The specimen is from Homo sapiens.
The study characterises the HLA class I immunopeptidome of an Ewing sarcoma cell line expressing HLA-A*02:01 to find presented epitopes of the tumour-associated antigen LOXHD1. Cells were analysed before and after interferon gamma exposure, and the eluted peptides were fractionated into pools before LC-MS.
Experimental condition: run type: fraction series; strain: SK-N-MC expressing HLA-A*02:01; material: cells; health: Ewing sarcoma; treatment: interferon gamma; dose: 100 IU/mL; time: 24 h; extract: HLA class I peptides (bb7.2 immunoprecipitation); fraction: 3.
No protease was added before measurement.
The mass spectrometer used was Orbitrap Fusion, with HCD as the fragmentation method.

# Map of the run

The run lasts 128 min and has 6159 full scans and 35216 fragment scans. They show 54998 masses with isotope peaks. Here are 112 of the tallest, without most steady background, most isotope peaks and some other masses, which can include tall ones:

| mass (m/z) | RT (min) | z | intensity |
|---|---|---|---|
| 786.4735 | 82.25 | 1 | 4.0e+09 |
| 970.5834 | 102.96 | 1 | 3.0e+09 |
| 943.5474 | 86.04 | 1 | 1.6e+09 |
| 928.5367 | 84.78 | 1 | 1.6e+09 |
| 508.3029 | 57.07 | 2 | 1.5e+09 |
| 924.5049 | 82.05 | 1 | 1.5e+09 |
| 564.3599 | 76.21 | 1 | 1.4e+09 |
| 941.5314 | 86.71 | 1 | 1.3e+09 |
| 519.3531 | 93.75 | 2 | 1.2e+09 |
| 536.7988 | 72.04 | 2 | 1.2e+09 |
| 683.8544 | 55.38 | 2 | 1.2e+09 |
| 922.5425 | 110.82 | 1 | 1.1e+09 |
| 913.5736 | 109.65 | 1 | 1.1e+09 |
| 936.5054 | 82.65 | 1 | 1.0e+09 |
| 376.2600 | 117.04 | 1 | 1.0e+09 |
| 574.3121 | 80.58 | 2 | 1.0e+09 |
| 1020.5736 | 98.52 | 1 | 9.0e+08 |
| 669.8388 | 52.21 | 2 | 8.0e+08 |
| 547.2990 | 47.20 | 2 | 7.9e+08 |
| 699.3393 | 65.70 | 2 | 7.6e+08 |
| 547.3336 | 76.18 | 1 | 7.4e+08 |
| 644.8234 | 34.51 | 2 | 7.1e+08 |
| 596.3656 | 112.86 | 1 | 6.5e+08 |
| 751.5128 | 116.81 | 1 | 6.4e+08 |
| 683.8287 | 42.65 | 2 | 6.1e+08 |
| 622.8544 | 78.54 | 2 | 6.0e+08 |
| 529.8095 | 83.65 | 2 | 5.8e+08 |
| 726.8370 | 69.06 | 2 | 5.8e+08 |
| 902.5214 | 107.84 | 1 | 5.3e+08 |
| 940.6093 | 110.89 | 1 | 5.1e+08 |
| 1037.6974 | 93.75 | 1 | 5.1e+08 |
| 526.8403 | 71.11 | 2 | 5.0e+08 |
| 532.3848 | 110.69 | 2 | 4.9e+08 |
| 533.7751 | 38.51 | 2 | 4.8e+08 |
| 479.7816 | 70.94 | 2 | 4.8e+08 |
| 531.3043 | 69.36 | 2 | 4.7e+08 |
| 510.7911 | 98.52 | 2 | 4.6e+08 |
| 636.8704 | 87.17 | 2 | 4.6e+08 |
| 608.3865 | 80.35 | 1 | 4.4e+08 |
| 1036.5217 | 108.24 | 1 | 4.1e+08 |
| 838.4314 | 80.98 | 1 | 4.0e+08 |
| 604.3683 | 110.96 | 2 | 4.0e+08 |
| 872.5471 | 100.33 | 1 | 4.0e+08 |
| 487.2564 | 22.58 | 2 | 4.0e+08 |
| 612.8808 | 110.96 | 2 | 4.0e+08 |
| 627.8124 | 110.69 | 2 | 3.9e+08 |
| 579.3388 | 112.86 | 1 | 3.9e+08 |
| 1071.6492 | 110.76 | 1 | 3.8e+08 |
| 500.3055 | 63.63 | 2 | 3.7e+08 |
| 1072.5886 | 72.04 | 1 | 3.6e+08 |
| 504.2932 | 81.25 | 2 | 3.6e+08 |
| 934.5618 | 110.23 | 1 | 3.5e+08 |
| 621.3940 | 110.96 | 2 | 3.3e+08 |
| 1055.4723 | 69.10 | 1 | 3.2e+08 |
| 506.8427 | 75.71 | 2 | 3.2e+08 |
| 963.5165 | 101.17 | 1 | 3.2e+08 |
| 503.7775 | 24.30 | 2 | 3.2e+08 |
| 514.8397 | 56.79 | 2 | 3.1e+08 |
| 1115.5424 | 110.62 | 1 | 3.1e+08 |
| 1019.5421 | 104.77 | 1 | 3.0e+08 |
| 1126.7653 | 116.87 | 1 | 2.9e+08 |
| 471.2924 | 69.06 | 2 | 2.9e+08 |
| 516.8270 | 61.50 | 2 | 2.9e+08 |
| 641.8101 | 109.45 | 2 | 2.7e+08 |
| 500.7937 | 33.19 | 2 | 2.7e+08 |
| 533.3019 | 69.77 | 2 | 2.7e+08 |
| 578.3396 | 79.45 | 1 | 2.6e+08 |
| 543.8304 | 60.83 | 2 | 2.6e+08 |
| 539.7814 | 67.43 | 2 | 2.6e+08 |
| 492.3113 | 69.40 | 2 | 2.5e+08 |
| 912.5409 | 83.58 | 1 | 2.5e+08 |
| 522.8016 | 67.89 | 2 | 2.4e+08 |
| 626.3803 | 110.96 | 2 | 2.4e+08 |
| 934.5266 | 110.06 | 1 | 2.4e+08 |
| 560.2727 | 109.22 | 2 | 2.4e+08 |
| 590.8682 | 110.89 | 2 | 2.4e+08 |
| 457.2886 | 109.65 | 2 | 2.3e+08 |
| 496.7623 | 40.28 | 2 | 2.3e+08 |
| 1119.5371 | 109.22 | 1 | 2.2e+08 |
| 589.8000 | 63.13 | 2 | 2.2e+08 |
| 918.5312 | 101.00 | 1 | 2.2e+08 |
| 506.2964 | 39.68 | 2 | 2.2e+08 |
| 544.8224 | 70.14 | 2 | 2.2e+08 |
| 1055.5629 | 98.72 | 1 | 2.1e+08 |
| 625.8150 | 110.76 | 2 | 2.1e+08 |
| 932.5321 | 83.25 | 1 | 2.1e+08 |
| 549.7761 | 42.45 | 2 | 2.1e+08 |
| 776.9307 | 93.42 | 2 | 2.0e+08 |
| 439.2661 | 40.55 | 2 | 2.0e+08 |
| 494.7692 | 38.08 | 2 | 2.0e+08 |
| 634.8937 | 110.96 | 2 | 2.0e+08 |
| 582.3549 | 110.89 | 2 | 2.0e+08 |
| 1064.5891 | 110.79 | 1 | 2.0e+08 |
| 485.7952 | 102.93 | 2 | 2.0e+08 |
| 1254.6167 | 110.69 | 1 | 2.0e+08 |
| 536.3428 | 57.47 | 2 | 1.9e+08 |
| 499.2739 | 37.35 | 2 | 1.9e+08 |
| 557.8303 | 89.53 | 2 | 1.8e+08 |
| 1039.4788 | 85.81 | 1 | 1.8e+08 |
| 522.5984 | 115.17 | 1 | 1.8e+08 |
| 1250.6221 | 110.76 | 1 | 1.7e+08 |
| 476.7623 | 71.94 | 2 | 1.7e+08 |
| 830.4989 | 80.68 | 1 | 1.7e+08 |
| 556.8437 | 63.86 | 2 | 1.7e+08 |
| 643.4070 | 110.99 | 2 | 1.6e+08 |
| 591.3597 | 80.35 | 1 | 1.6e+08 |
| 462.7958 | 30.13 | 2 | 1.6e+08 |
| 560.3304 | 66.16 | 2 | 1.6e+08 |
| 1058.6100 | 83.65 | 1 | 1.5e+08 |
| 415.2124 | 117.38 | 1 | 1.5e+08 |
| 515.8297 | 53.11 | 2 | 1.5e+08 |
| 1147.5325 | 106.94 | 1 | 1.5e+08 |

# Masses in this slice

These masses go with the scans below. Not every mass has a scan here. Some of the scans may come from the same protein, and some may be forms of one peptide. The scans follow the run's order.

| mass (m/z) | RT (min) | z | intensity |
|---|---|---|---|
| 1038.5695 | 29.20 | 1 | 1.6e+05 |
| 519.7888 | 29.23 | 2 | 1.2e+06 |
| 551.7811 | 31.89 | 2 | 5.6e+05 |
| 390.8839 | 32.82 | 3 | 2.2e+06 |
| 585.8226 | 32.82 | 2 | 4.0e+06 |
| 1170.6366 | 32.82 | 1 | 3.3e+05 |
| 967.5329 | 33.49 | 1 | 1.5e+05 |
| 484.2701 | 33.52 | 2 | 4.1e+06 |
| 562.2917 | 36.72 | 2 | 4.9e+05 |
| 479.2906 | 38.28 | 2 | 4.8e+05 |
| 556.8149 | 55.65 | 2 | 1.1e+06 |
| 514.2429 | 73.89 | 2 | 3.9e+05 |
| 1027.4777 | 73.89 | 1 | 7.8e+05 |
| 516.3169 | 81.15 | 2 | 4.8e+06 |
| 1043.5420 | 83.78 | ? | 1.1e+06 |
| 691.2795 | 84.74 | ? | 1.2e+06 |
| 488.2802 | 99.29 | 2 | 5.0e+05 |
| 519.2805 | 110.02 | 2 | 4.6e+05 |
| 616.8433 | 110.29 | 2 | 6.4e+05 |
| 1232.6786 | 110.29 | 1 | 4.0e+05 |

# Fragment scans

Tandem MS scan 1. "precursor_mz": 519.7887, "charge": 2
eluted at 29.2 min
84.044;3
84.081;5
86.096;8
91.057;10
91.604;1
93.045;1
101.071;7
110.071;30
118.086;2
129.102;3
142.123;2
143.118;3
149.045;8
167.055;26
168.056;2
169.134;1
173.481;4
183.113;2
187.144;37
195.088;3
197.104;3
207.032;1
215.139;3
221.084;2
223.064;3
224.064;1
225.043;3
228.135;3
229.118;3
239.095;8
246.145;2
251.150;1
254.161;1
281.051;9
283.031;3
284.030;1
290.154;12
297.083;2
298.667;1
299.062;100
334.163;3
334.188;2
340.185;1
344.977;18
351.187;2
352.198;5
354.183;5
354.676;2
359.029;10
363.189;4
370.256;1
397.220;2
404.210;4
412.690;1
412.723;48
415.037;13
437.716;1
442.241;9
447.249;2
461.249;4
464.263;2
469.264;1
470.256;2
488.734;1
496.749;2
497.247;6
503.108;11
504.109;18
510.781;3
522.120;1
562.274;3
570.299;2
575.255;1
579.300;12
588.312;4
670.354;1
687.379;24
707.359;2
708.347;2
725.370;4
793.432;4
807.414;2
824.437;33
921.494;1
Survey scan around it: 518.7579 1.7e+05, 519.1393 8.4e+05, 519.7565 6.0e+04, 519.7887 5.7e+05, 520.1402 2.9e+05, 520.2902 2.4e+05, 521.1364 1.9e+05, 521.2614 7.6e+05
What it could be:
#1 TIHGRIDQV	0.99
Protein: COP9 signalosome complex subunit 2 (COPS2, P61201)
Peak identities:
y1 +V	118.086
y2 +Q	246.145
y6	687.379
y7 +H	824.437
y7++	412.723
y8++ +I	469.264
b2 +TI	215.139
b3 +H	352.198
b7	793.432
b7++	397.220
b8 +Q	921.494
b8++	461.249
y2-H2O	228.135
y2-NH3	229.118
y6-NH3	670.354
y7-NH3	807.414
y7-NH3++	404.210
b3-H2O	334.188
a2	187.144
parent-H2O++	510.781
int. HGR	351.187
int. GRID	442.241
imm Q-NH3	84.044
imm L/I	86.096
imm Q	101.071
imm H	110.071

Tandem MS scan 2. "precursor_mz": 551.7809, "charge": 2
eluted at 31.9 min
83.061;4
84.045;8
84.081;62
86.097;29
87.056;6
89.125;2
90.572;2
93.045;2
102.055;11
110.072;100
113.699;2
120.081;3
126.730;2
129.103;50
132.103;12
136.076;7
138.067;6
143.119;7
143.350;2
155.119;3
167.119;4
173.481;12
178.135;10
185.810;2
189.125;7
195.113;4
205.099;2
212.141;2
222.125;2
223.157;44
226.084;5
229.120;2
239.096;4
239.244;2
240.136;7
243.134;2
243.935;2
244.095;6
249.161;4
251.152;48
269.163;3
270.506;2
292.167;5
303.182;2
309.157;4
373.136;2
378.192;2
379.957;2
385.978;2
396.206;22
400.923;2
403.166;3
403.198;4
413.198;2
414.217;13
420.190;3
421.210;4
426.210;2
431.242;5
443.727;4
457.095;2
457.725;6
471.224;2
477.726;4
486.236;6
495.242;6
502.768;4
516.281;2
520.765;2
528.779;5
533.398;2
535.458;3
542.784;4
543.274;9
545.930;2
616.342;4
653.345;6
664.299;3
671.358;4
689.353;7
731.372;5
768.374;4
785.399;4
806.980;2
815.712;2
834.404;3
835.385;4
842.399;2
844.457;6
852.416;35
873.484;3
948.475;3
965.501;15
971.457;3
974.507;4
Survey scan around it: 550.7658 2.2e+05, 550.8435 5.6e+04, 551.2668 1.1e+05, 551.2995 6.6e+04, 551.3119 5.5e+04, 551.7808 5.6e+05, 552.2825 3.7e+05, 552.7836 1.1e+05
What it could be:
#1 HLYKENEGL	0.99
Protein: KICSTOR complex protein kaptin (KPTN, Q9Y664)
Peak identities:
y1 +L	132.103
y2 +G	189.125
y6	689.353
y7 +Y	852.416
y8 +L	965.501
b2 +HL	251.152
b3 +Y	414.217
b5 +KE	671.358
b6 +N	785.399
b7++ +E	457.725
b8 +G	971.457
b8++	486.236
y7-H2O	834.404
y7-NH3	835.385
y8-NH3	948.475
b3-H2O	396.206
b5-H2O	653.345
b6-NH3	768.374
b8-NH3++	477.726
a2	223.157
parent-H2O++	542.784
parent-NH3++	543.274
int. EN-H2O	226.084
int. EN	244.095
int. YK	292.167
int. ENE	373.136
int. YKE-H2O	403.198
int. YKE	421.210
imm E-H2O	84.045
imm K-NH3	84.081
imm L/I	86.097
imm N	87.056
imm E	102.055
imm H	110.072
imm Y	136.076

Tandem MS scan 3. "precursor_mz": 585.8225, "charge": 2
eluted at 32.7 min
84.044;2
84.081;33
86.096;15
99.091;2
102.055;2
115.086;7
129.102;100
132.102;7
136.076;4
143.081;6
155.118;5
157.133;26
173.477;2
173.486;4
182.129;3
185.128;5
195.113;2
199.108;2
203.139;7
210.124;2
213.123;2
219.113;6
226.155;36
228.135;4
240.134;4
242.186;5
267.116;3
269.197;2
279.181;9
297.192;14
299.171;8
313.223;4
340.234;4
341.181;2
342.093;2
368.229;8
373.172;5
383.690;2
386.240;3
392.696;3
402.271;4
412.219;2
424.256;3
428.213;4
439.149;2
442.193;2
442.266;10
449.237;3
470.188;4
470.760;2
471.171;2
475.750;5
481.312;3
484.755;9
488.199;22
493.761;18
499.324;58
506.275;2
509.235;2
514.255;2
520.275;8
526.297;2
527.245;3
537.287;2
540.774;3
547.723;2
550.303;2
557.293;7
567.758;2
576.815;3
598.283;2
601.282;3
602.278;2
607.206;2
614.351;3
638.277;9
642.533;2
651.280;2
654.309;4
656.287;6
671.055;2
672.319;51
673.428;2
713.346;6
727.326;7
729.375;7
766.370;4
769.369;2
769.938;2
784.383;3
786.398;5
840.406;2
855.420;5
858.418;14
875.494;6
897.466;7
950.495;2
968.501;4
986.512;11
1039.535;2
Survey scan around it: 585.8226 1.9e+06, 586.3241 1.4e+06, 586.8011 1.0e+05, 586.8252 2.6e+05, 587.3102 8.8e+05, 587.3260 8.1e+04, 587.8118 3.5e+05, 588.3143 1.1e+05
What it could be:
#1 ALKEDDPKAAL	0.99
Protein: COP9 signalosome complex subunit 2 (COPS2, P61201)
Peak identities:
y1 +L	132.102
y2 +A	203.139
y4 +KA	402.271
y5 +P	499.324
y6 +D	614.351
y7 +D	729.375
y8 +E	858.418
y9 +K	986.512
y9++	493.761
y10++ +L	550.303
b2 +AL	185.128
b3 +K	313.223
b4 +E	442.266
b5 +D	557.293
b6 +D	672.319
b7 +P	769.369
b8 +K	897.466
b8++	449.237
b9 +A	968.501
b9++	484.755
b10 +A	1039.535
b10++	520.275
y8-H2O	840.406
b4-H2O	424.256
b6-H2O	654.309
b9-H2O	950.495
b9-H2O++	475.750
a2	157.133
parent-H2O++	576.815
int. AA-CO	115.086
int. AA	143.081
int. PK	226.155
int. LK	242.186
int. PKA	297.192
int. DPK	341.181
int. PKAA	368.229
int. KED	373.172
int. DPKA	412.219
int. KEDD	488.199
imm E-H2O	84.044
imm K-NH3	84.081
imm L/I	86.096
imm E	102.055

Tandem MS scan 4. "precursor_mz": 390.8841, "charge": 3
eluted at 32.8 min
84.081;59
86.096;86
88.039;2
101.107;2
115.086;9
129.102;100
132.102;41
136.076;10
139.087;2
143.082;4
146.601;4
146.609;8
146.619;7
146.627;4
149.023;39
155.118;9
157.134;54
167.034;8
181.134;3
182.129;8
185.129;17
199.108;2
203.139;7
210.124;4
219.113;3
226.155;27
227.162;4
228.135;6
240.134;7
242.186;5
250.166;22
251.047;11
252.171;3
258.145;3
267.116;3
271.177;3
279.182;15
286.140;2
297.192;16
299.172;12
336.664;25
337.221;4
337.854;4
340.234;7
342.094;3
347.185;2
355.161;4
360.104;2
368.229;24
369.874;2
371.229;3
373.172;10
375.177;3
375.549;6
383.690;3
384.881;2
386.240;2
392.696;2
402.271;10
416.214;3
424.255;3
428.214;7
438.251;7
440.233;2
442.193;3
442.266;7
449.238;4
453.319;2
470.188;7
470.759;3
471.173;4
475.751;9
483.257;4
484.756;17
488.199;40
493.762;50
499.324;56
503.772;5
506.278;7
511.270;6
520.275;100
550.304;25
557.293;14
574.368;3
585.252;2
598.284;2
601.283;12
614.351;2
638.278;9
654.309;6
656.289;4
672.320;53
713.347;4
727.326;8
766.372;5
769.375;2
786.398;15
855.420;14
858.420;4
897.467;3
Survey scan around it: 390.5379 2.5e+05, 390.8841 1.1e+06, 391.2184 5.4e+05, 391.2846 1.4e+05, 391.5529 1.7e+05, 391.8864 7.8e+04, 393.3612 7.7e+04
Same neutral mass as scan 3, at another charge and at about the same time. Recurring here: that scan's y1, y2, y4, y5, y6, y8, y9++ and y10++.
What it could be:
#1 ALKEDDPKAAL	0.99
Protein: COP9 signalosome complex subunit 2 (COPS2, P61201)
Peak identities:
y1 +L	132.102
y2 +A	203.139
y4 +KA	402.271
y5 +P	499.324
y5++	250.166
y6 +D	614.351
y8 +ED	858.420
y9++ +K	493.762
y10++ +L	550.304
b2 +AL	185.129
b4 +KE	442.266
b5 +D	557.293
b6 +D	672.320
b6++	336.664
b7 +P	769.375
b8 +K	897.467
b8++	449.238
b9++ +A	484.756
b10++ +A	520.275
b4-H2O	424.255
b6-H2O	654.309
b8-H2O++	440.233
b9-H2O++	475.751
b10-H2O++	511.270
a2	157.134
parent-H2O+++	384.881
int. AA-CO	115.086
int. AA	143.082
int. PK	226.155
int. KE-H2O	240.134
int. LK	242.186
int. KE	258.145
int. KAA	271.177
int. PKA	297.192
int. EDD-H2O	342.094
int. KED-H2O	355.161
int. EDD	360.104
int. PKAA	368.229
int. LKE	371.229
int. KED	373.172
int. KEDD	488.199
imm K-NH3	84.081
imm L/I	86.096
imm D	88.039
imm K	101.107

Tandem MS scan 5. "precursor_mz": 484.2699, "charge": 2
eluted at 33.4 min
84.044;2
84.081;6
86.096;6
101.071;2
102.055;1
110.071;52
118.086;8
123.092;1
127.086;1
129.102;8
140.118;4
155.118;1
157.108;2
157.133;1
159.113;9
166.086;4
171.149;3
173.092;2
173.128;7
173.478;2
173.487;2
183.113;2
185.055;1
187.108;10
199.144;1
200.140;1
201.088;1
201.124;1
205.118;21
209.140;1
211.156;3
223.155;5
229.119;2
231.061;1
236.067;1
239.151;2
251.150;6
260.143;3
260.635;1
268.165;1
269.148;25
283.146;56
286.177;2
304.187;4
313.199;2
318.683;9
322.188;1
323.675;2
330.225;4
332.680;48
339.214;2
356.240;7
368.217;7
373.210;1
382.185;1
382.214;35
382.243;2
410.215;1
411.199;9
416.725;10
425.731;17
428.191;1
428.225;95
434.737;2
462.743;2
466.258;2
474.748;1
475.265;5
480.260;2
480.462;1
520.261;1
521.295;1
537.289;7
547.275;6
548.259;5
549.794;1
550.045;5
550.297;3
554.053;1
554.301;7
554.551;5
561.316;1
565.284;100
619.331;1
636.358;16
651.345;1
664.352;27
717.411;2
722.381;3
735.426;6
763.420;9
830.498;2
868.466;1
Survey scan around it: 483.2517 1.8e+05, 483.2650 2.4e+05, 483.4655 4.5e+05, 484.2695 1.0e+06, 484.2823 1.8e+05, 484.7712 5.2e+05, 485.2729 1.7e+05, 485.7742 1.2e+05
What it could be:
#1 RVGDHVVSV	0.99
Protein: Polycystin-1 (PKD1, P98161)
Peak identities:
y1 +V	118.086
y2 +S	205.118
y3 +V	304.187
b3 +RVG	313.199
b4 +D	428.225
b5 +H	565.284
b5++	283.146
b6 +V	664.352
b6++	332.680
b7 +V	763.420
b7++	382.214
b8++ +S	425.731
y2-H2O	187.108
y3-H2O	286.177
b2-NH3	239.151
b4-H2O	410.215
b4-NH3	411.199
b5-H2O	547.275
b5-NH3	548.259
b6-H2O++	323.675
b7-H2O++	373.210
b8-H2O++	416.725
a5	537.289
a6	636.358
a7	735.426
parent-H2O++	475.265
int. VV-CO	171.149
int. VV	199.144
imm H	110.071

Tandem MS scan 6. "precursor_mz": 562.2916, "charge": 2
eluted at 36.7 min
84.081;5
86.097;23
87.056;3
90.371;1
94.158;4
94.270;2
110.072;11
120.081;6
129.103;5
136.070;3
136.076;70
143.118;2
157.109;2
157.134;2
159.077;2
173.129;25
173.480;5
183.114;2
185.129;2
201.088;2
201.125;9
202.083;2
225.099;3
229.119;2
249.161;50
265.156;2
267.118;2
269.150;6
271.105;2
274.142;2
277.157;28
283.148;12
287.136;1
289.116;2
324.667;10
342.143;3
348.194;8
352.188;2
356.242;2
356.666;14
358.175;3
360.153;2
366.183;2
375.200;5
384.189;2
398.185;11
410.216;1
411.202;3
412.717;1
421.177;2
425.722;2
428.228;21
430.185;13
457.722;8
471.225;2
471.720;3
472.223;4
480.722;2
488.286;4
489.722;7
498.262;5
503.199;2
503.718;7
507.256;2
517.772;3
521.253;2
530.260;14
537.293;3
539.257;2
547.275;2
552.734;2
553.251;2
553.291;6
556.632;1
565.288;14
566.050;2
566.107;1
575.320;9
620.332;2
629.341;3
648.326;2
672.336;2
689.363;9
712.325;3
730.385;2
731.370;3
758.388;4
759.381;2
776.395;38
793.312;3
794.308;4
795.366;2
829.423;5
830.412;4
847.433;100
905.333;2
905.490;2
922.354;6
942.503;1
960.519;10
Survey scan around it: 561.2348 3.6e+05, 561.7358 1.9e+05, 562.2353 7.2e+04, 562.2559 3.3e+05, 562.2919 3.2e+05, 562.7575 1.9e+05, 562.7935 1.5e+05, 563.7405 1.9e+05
What it could be:
#1 YLASNSIREA	0.99
Protein: Anaphase-promoting complex subunit 7 (ANAPC7, Q9UJX3)
Peak identities:
y3 +REA	375.200
y4 +I	488.286
y5 +S	575.320
y6 +N	689.363
y7 +S	776.395
y8 +A	847.433
y9 +L	960.519
b2 +YL	277.157
b3 +A	348.194
b8	905.490
b9++ +E	517.772
y2-H2O	201.088
y3-NH3	358.175
y6-NH3	672.336
y7-H2O	758.388
y8-H2O	829.423
y8-NH3	830.412
y9-H2O	942.503
b7-H2O	731.370
a2	249.161
parent-H2O++	553.291
int. LA-CO	157.134
int. AS	159.077
int. SI-CO	173.129
int. SI-H2O	183.114
int. LA	185.129
int. SI	201.125
int. SN	202.083
int. SNS-H2O	271.105
int. SNS	289.116
int. ASNS	360.153
imm L/I	86.097
imm N	87.056
imm Y	136.076

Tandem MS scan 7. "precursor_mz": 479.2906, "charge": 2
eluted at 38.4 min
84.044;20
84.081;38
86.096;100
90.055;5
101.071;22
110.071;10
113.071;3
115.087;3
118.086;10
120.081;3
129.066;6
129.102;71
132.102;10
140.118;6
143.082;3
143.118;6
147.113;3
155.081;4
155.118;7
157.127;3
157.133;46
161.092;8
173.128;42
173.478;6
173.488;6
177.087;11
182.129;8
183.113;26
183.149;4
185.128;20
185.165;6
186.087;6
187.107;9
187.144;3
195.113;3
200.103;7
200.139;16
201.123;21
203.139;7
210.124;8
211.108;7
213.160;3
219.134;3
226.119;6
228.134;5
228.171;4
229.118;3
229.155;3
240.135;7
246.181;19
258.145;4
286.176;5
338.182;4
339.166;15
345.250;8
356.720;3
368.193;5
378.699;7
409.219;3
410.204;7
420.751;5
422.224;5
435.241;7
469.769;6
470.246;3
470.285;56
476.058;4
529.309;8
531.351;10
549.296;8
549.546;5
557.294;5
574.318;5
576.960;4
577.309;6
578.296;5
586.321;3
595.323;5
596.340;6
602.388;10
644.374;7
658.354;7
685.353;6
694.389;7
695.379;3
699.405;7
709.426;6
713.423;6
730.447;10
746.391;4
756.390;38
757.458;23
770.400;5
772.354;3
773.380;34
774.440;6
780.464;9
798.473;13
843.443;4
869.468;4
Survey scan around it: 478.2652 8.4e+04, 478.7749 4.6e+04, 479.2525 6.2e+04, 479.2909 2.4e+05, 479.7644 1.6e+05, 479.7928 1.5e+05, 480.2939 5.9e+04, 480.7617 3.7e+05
What it could be:
#1 QVQASVVKV	0.99
Protein: Treacle protein (TCOF1, Q13428)
Peak identities:
y1 +V	118.086
y2 +K	246.181
y3 +V	345.250
y5 +SV	531.351
y6 +A	602.388
y7 +Q	730.447
b2 +QV	228.134
b8++	420.751
y2-H2O	228.171
y2-NH3	229.155
y7-NH3	713.423
y7-H2O++	356.720
b2-H2O	210.124
b2-NH3	211.108
b3-H2O	338.182
b3-NH3	339.166
b4-H2O	409.219
b4-NH3	410.204
b6-H2O	595.323
b7-H2O	694.389
b7-NH3	695.379
a1	101.071
a2	200.139
parent-H2O++	470.285
int. ASV-H2O	240.135
int. ASV	258.145
int. SVV	286.176
imm Q-NH3	84.044
imm K-NH3	84.081
Looks chimeric with: KLDEAQALA, 2+, precursor 479.76. Ions: y1 90.055, y2 203.139, b5 557.294, b6 685.353, b7 756.390, b8 869.468

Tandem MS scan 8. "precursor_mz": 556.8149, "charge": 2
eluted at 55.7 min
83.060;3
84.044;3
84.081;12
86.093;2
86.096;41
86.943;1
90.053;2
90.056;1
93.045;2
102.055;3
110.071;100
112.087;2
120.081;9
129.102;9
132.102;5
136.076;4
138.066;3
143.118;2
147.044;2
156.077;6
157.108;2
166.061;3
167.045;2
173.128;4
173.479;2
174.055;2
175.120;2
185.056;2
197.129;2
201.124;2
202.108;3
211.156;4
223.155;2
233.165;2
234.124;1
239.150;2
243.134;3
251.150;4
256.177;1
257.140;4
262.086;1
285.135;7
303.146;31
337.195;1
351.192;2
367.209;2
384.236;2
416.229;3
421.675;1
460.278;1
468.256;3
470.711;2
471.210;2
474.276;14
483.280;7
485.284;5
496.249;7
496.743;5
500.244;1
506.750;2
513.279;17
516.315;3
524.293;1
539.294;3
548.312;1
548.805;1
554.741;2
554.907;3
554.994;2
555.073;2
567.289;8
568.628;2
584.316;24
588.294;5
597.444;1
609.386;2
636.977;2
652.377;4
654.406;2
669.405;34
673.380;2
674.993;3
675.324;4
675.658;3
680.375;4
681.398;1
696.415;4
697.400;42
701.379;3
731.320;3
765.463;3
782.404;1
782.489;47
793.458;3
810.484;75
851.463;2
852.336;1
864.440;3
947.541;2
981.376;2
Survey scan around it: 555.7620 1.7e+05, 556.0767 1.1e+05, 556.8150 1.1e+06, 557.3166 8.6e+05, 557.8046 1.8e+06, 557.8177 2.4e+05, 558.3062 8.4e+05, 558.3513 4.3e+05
What it could be:
#1 RVQEAIIHF	0.95
Protein: Anaphase-promoting complex subunit 7 (ANAPC7, Q9UJX3)
Peak identities:
y2 +HF	303.146
y3 +I	416.229
b2 +RV	256.177
b3 +Q	384.236
b4 +E	513.279
b4++	257.140
b5 +A	584.316
b6 +I	697.400
b7 +I	810.484
b8 +H	947.541
b8++	474.276
y2-H2O	285.135
b2-NH3	239.150
b3-NH3	367.209
b4-NH3	496.249
b5-NH3	567.289
b6-NH3	680.375
b7-NH3	793.458
a4	485.284
a6	669.405
a7	782.489
int. IH-CO	223.155
int. IH	251.150
imm E-H2O	84.044
imm L/I	86.096
imm E	102.055
imm H	110.071
imm R-NH3	112.087
imm F	120.081

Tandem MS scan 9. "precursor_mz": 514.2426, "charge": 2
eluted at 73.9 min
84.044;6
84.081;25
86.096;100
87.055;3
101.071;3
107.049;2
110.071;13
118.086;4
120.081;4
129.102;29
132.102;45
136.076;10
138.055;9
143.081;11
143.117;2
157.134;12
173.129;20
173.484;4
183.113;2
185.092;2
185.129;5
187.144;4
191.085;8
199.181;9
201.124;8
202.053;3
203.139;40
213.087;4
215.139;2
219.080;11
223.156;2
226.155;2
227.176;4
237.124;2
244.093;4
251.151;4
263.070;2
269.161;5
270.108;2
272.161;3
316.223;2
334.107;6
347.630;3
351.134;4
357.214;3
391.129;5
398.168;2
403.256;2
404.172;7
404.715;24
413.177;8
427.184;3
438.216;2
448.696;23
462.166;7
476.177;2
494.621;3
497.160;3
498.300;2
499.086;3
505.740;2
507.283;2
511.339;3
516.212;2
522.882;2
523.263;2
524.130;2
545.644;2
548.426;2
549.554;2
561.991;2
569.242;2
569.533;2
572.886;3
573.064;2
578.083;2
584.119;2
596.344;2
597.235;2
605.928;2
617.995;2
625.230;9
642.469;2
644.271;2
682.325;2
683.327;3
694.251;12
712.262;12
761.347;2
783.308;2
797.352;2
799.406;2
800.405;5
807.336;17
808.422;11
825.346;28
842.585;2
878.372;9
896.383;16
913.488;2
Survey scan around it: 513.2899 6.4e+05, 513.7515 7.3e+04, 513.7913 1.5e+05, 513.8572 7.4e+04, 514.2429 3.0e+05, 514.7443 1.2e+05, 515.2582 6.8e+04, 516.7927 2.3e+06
What it could be:
#1 AM(ox)DQYSIAL	0.99
Protein: Anaphase-promoting complex subunit 7 (ANAPC7, Q9UJX3)
Peak identities:
y1 +L	132.102
y2 +A	203.139
y3 +I	316.223
y4 +S	403.256
b2 +AM(ox)	219.080
b3 +D	334.107
b4 +Q	462.166
b5 +Y	625.230
b6 +S	712.262
b7 +I	825.346
b8 +A	896.383
y2-H2O	185.129
b3-CH4SO	270.108
b4-CH4SO	398.168
b6-H2O	694.251
b7-CH4SO	761.347
b7-H2O	807.336
b8-H2O	878.372
a2	191.085
a5	597.235
a7	797.352
int. SI-CO	173.129
int. SI-H2O	183.113
int. SI	201.124
int. DQ	244.093
int. M(ox)D	263.070
int. SIA	272.161
int. M(ox)DQ	391.129
imm Q-NH3	84.044
imm L/I	86.096
imm Q	101.071
imm Y	136.076

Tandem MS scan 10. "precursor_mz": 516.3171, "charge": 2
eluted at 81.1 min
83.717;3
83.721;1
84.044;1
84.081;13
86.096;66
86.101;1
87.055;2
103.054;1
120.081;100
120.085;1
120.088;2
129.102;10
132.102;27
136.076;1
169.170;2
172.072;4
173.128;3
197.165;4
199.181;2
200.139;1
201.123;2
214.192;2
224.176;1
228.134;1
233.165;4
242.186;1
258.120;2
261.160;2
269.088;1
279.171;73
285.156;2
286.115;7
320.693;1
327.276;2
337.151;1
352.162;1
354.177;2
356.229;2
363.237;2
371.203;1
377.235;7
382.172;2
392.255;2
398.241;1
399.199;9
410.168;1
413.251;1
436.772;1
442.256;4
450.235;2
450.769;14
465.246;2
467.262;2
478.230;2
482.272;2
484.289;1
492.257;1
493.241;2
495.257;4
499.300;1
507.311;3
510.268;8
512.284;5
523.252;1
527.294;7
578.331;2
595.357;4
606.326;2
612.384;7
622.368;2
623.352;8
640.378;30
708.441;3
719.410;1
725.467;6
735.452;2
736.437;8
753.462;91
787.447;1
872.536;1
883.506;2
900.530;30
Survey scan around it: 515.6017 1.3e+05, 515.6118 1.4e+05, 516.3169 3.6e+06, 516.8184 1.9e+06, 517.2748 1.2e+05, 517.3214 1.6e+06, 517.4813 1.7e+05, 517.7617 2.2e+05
What it could be:
#1 KINGNLIFL	0.99
Protein: Receptor tyrosine-protein kinase erbB-4 (ERBB4, Q15303)
Peak identities:
y1 +L	132.102
y2 +F	279.171
y3 +I	392.255
b2 +KI	242.186
b3 +N	356.229
b4 +G	413.251
b5 +N	527.294
b6 +L	640.378
b6++	320.693
b7 +I	753.462
b7++	377.235
b8 +F	900.530
b8++	450.769
y2-H2O	261.160
b2-H2O	224.176
b5-NH3	510.268
b6-H2O	622.368
b6-NH3	623.352
b7-H2O	735.452
b7-NH3	736.437
b8-NH3	883.506
b8-NH3++	442.256
a2	214.192
a5	499.300
a6	612.384
a7	725.467
a8	872.536
parent-H2O++	507.311
int. NG	172.072
int. IN-CO	200.139
int. IN	228.134
int. ING	285.156
int. NGN	286.115
int. GNLI	398.241
int. INGN	399.199
imm K-NH3	84.081
imm L/I	86.096
imm N	87.055
imm F	120.081

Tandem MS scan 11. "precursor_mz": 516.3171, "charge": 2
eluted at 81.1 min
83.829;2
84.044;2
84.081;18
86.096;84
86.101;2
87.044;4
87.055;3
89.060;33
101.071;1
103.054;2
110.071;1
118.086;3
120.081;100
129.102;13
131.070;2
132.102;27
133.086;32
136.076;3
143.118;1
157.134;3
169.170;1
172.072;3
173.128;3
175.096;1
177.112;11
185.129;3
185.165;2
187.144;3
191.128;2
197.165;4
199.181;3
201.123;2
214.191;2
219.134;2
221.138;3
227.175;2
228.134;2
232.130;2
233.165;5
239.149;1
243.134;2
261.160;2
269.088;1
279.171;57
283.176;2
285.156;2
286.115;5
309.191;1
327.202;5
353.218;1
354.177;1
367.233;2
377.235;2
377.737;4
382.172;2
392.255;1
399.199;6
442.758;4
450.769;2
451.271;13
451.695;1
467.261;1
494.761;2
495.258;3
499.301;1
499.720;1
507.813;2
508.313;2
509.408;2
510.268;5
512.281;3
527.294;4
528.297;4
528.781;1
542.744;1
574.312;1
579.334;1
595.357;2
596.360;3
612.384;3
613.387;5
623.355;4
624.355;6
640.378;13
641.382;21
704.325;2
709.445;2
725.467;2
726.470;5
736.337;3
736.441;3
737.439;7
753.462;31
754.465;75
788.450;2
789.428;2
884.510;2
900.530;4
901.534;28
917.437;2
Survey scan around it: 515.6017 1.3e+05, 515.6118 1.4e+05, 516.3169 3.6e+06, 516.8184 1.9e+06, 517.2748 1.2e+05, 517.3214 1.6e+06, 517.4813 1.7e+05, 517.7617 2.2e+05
The same precursor as scan 10 and at about the same time. Shared peaks include scan 10's b6, b7, b7++, b8, b8++, y1, y2 and y3.
What it could be:
#1 KINGNLIFL	0.99
Protein: Receptor tyrosine-protein kinase erbB-4 (ERBB4, Q15303)
Peak identities:
y1 +L	132.102
y2 +F	279.171
y3 +I	392.255
b5	527.294
b6 +L	640.378
b7 +I	753.462
b7++	377.235
b8 +F	900.530
b8++	450.769
y2-H2O	261.160
b5-NH3	510.268
b6-NH3	623.355
b7-NH3	736.441
a2	214.191
a5	499.301
a6	612.384
a7	725.467
int. NG	172.072
int. LI-CO	199.181
int. LI	227.175
int. IN	228.134
int. ING	285.156
int. NGN	286.115
int. INGN	399.199
imm K-NH3	84.081
imm L/I	86.096
imm N	87.055
imm F	120.081

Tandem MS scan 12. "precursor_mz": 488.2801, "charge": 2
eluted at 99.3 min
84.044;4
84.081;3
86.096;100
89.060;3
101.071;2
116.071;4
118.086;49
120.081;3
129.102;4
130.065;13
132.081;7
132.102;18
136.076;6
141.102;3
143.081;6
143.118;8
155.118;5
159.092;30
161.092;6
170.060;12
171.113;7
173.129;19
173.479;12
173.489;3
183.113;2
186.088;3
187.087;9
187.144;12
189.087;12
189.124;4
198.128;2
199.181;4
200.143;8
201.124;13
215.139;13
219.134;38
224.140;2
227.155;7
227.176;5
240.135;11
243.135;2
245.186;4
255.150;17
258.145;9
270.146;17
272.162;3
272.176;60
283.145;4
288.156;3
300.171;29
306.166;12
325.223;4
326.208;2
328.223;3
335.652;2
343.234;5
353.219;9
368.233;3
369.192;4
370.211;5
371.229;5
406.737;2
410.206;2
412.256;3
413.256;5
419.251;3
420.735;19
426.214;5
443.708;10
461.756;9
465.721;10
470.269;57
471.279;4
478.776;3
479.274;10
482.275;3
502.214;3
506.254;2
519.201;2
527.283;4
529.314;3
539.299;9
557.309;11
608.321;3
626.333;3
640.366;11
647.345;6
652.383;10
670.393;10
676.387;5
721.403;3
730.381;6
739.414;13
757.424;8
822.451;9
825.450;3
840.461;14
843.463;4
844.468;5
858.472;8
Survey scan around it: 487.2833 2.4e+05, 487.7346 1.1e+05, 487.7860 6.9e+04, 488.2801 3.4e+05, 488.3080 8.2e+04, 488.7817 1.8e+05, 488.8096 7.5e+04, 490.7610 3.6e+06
What it could be:
#1 WILGSISTV	0.99
Protein: Dolichol kinase (DOLK, Q9UPQ8)
Peak identities:
y1 +V	118.086
y2 +T	219.134
y3 +S	306.166
y4 +I	419.251
y7 +LGS	676.387
b2 +WI	300.171
b3 +L	413.256
b5 +GS	557.309
b6 +I	670.393
b7 +S	757.424
b8 +T	858.472
y2-H2O	201.124
y3-H2O	288.156
b5-H2O	539.299
b6-H2O	652.383
b7-H2O	739.414
b8-H2O	840.461
a2	272.176
a5	529.314
parent-H2O++	479.274
int. LG-CO	143.118
int. ST-CO	161.092
int. LG	171.113
int. ST	189.087
int. IL-CO	199.181
int. IL	227.176
int. LGS-H2O	240.135
int. LGS	258.145
int. ILGS	371.229
imm L/I	86.096
imm W	159.092

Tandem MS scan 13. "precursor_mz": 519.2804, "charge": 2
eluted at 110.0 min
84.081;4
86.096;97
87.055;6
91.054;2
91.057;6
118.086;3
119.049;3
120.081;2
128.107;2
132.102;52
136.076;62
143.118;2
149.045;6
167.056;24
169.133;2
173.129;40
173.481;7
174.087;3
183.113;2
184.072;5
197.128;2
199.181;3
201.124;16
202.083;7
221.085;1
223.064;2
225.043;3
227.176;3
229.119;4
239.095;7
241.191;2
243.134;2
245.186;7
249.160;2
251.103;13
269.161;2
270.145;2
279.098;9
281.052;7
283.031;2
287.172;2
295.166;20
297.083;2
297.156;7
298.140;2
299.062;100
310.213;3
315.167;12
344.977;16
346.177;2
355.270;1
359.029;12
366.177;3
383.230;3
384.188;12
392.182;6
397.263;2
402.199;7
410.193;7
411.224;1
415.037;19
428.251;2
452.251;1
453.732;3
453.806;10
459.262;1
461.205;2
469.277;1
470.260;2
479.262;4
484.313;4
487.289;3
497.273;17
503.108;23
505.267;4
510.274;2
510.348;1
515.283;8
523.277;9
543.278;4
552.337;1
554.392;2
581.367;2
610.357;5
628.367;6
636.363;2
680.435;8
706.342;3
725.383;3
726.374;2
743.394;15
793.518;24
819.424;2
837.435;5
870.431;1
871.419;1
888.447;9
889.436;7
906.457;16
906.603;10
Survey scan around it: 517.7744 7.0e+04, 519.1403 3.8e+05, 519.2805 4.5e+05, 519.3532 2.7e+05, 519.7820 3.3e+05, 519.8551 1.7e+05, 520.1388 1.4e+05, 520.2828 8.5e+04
What it could be:
#1 SINSILDYI	0.99
Protein: COP9 signalosome complex subunit 2 (COPS2, P61201)
Peak identities:
y1 +I	132.102
y2 +Y	295.166
y3 +D	410.193
y4 +L	523.277
y5 +I	636.363
y7 +NS	837.435
b2 +SI	201.124
b3 +N	315.167
b4 +S	402.199
b5 +I	515.283
b6 +L	628.367
b7 +D	743.394
b8 +Y	906.457
y3-H2O	392.182
y4-H2O	505.267
y7-H2O	819.424
b2-H2O	183.113
b3-H2O	297.156
b3-NH3	298.140
b4-H2O	384.188
b5-H2O	497.273
b6-H2O	610.357
b7-H2O	725.383
b7-NH3	726.374
b8-H2O	888.447
b8-NH3	889.436
a2	173.129
a3	287.172
a5	487.289
parent-H2O++	510.274
int. NS-CO	174.087
int. NS-H2O	184.072
int. IL-CO	199.181
int. NS	202.083
int. IL	227.176
int. LD	229.119
int. DY-CO	251.103
int. DY	279.098
int. INSI	428.251
imm L/I	86.096
imm N	87.055
imm Y	136.076
Looks chimeric with: KLLEPVLLL, 2+, precursor 519.35. Ions: y2 245.186, b3 355.270, b4 484.313, y5 554.392, b5 581.367, b6 680.435, b7 793.518, b8 906.603

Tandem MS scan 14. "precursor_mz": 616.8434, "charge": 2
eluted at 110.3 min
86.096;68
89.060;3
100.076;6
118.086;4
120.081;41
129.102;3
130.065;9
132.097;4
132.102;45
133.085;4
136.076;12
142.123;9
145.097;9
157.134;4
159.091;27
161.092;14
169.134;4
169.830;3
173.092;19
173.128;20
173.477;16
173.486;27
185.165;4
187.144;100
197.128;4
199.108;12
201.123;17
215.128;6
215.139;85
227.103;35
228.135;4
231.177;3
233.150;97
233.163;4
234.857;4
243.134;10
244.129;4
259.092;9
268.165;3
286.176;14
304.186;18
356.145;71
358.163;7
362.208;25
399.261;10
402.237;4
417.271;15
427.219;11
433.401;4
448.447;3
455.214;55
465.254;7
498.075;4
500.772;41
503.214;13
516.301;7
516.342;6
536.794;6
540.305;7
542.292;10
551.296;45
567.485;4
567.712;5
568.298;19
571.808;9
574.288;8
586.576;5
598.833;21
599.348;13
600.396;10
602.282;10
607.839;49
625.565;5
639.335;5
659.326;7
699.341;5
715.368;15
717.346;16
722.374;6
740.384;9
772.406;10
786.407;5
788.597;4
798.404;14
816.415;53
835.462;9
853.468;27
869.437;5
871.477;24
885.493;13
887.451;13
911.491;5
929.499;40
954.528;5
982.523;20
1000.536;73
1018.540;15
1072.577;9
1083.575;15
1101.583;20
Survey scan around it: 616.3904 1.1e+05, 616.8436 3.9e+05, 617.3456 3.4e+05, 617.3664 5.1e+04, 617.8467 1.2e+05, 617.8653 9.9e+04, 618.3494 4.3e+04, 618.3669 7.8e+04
What it could be:
#1 TLFPEEVIATI	0.99
Protein: Insulin-induced gene 1 protein (INSIG1, O15503)
Peak identities:
y1 +I	132.102
y2 +T	233.150
y3 +A	304.186
y4 +I	417.271
y5 +V	516.342
y8 +PEE	871.477
y9 +F	1018.540
b2 +TL	215.139
b3 +F	362.208
b6 +PEE	717.346
b7 +V	816.415
b8 +I	929.499
b9 +A	1000.536
b10 +T	1101.583
y3-H2O	286.176
y4-H2O	399.261
y8-H2O	853.468
b2-H2O	197.128
b6-H2O	699.341
b7-H2O	798.404
b8-H2O	911.491
b9-H2O	982.523
b10-H2O	1083.575
a2	187.144
parent-H2O++	607.839
int. AT-CO	145.097
int. AT	173.092
int. PE-CO	199.108
int. PE	227.103
int. EE	259.092
int. PEE	356.145
int. EEV	358.163
int. PEEV	455.214
int. FPEE	503.214
int. PEEVI	568.298
int. PEEVIA	639.335
imm L/I	86.096
imm F	120.081

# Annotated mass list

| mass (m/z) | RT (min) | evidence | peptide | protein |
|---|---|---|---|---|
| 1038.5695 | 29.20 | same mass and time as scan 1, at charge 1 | TIHGRIDQV | COPS2 |
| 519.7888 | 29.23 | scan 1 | TIHGRIDQV | COPS2 |
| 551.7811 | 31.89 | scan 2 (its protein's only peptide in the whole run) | HLYKENEGL | KPTN (rests on one peptide) |
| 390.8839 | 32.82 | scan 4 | ALKEDDPKAAL | COPS2 |
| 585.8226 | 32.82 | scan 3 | ALKEDDPKAAL | COPS2 |
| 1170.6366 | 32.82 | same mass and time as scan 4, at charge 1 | ALKEDDPKAAL | COPS2 |
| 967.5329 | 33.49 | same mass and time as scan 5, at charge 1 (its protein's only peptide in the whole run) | RVGDHVVSV | PKD1 (rests on one peptide) |
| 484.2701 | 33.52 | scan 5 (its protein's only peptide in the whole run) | RVGDHVVSV | PKD1 (rests on one peptide) |
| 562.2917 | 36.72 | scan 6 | YLASNSIREA | ANAPC7 |
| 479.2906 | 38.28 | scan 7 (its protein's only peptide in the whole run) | QVQASVVKV | TCOF1 (rests on one peptide) |
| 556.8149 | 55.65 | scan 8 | RVQEAIIHF | ANAPC7 |
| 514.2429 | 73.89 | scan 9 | AM(ox)DQYSIAL | ANAPC7 |
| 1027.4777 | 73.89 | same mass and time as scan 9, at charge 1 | AM(ox)DQYSIAL | ANAPC7 |
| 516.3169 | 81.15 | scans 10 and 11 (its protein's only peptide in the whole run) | KINGNLIFL | ERBB4 (rests on one peptide) |
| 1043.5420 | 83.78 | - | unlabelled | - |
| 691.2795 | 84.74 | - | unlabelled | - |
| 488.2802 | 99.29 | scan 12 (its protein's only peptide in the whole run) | WILGSISTV | DOLK (rests on one peptide) |
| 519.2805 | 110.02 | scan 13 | SINSILDYI | COPS2 |
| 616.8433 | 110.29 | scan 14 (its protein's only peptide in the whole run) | TLFPEEVIATI | INSIG1 (rests on one peptide) |
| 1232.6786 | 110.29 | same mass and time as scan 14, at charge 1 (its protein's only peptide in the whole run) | TLFPEEVIATI | INSIG1 (rests on one peptide) |

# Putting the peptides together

- Scans 1, 3, 4 and 13: 3 peptides of COP9 signalosome complex subunit 2 (COPS2, P61201). These scans cover residues 41-51, 111-119 and 397-405 of its 443 residues.
- Scans 6, 8 and 9: 3 peptides of Anaphase-promoting complex subunit 7 (ANAPC7, Q9UJX3). These scans cover residues 354-362, 383-392 and 494-502 of its 565 residues.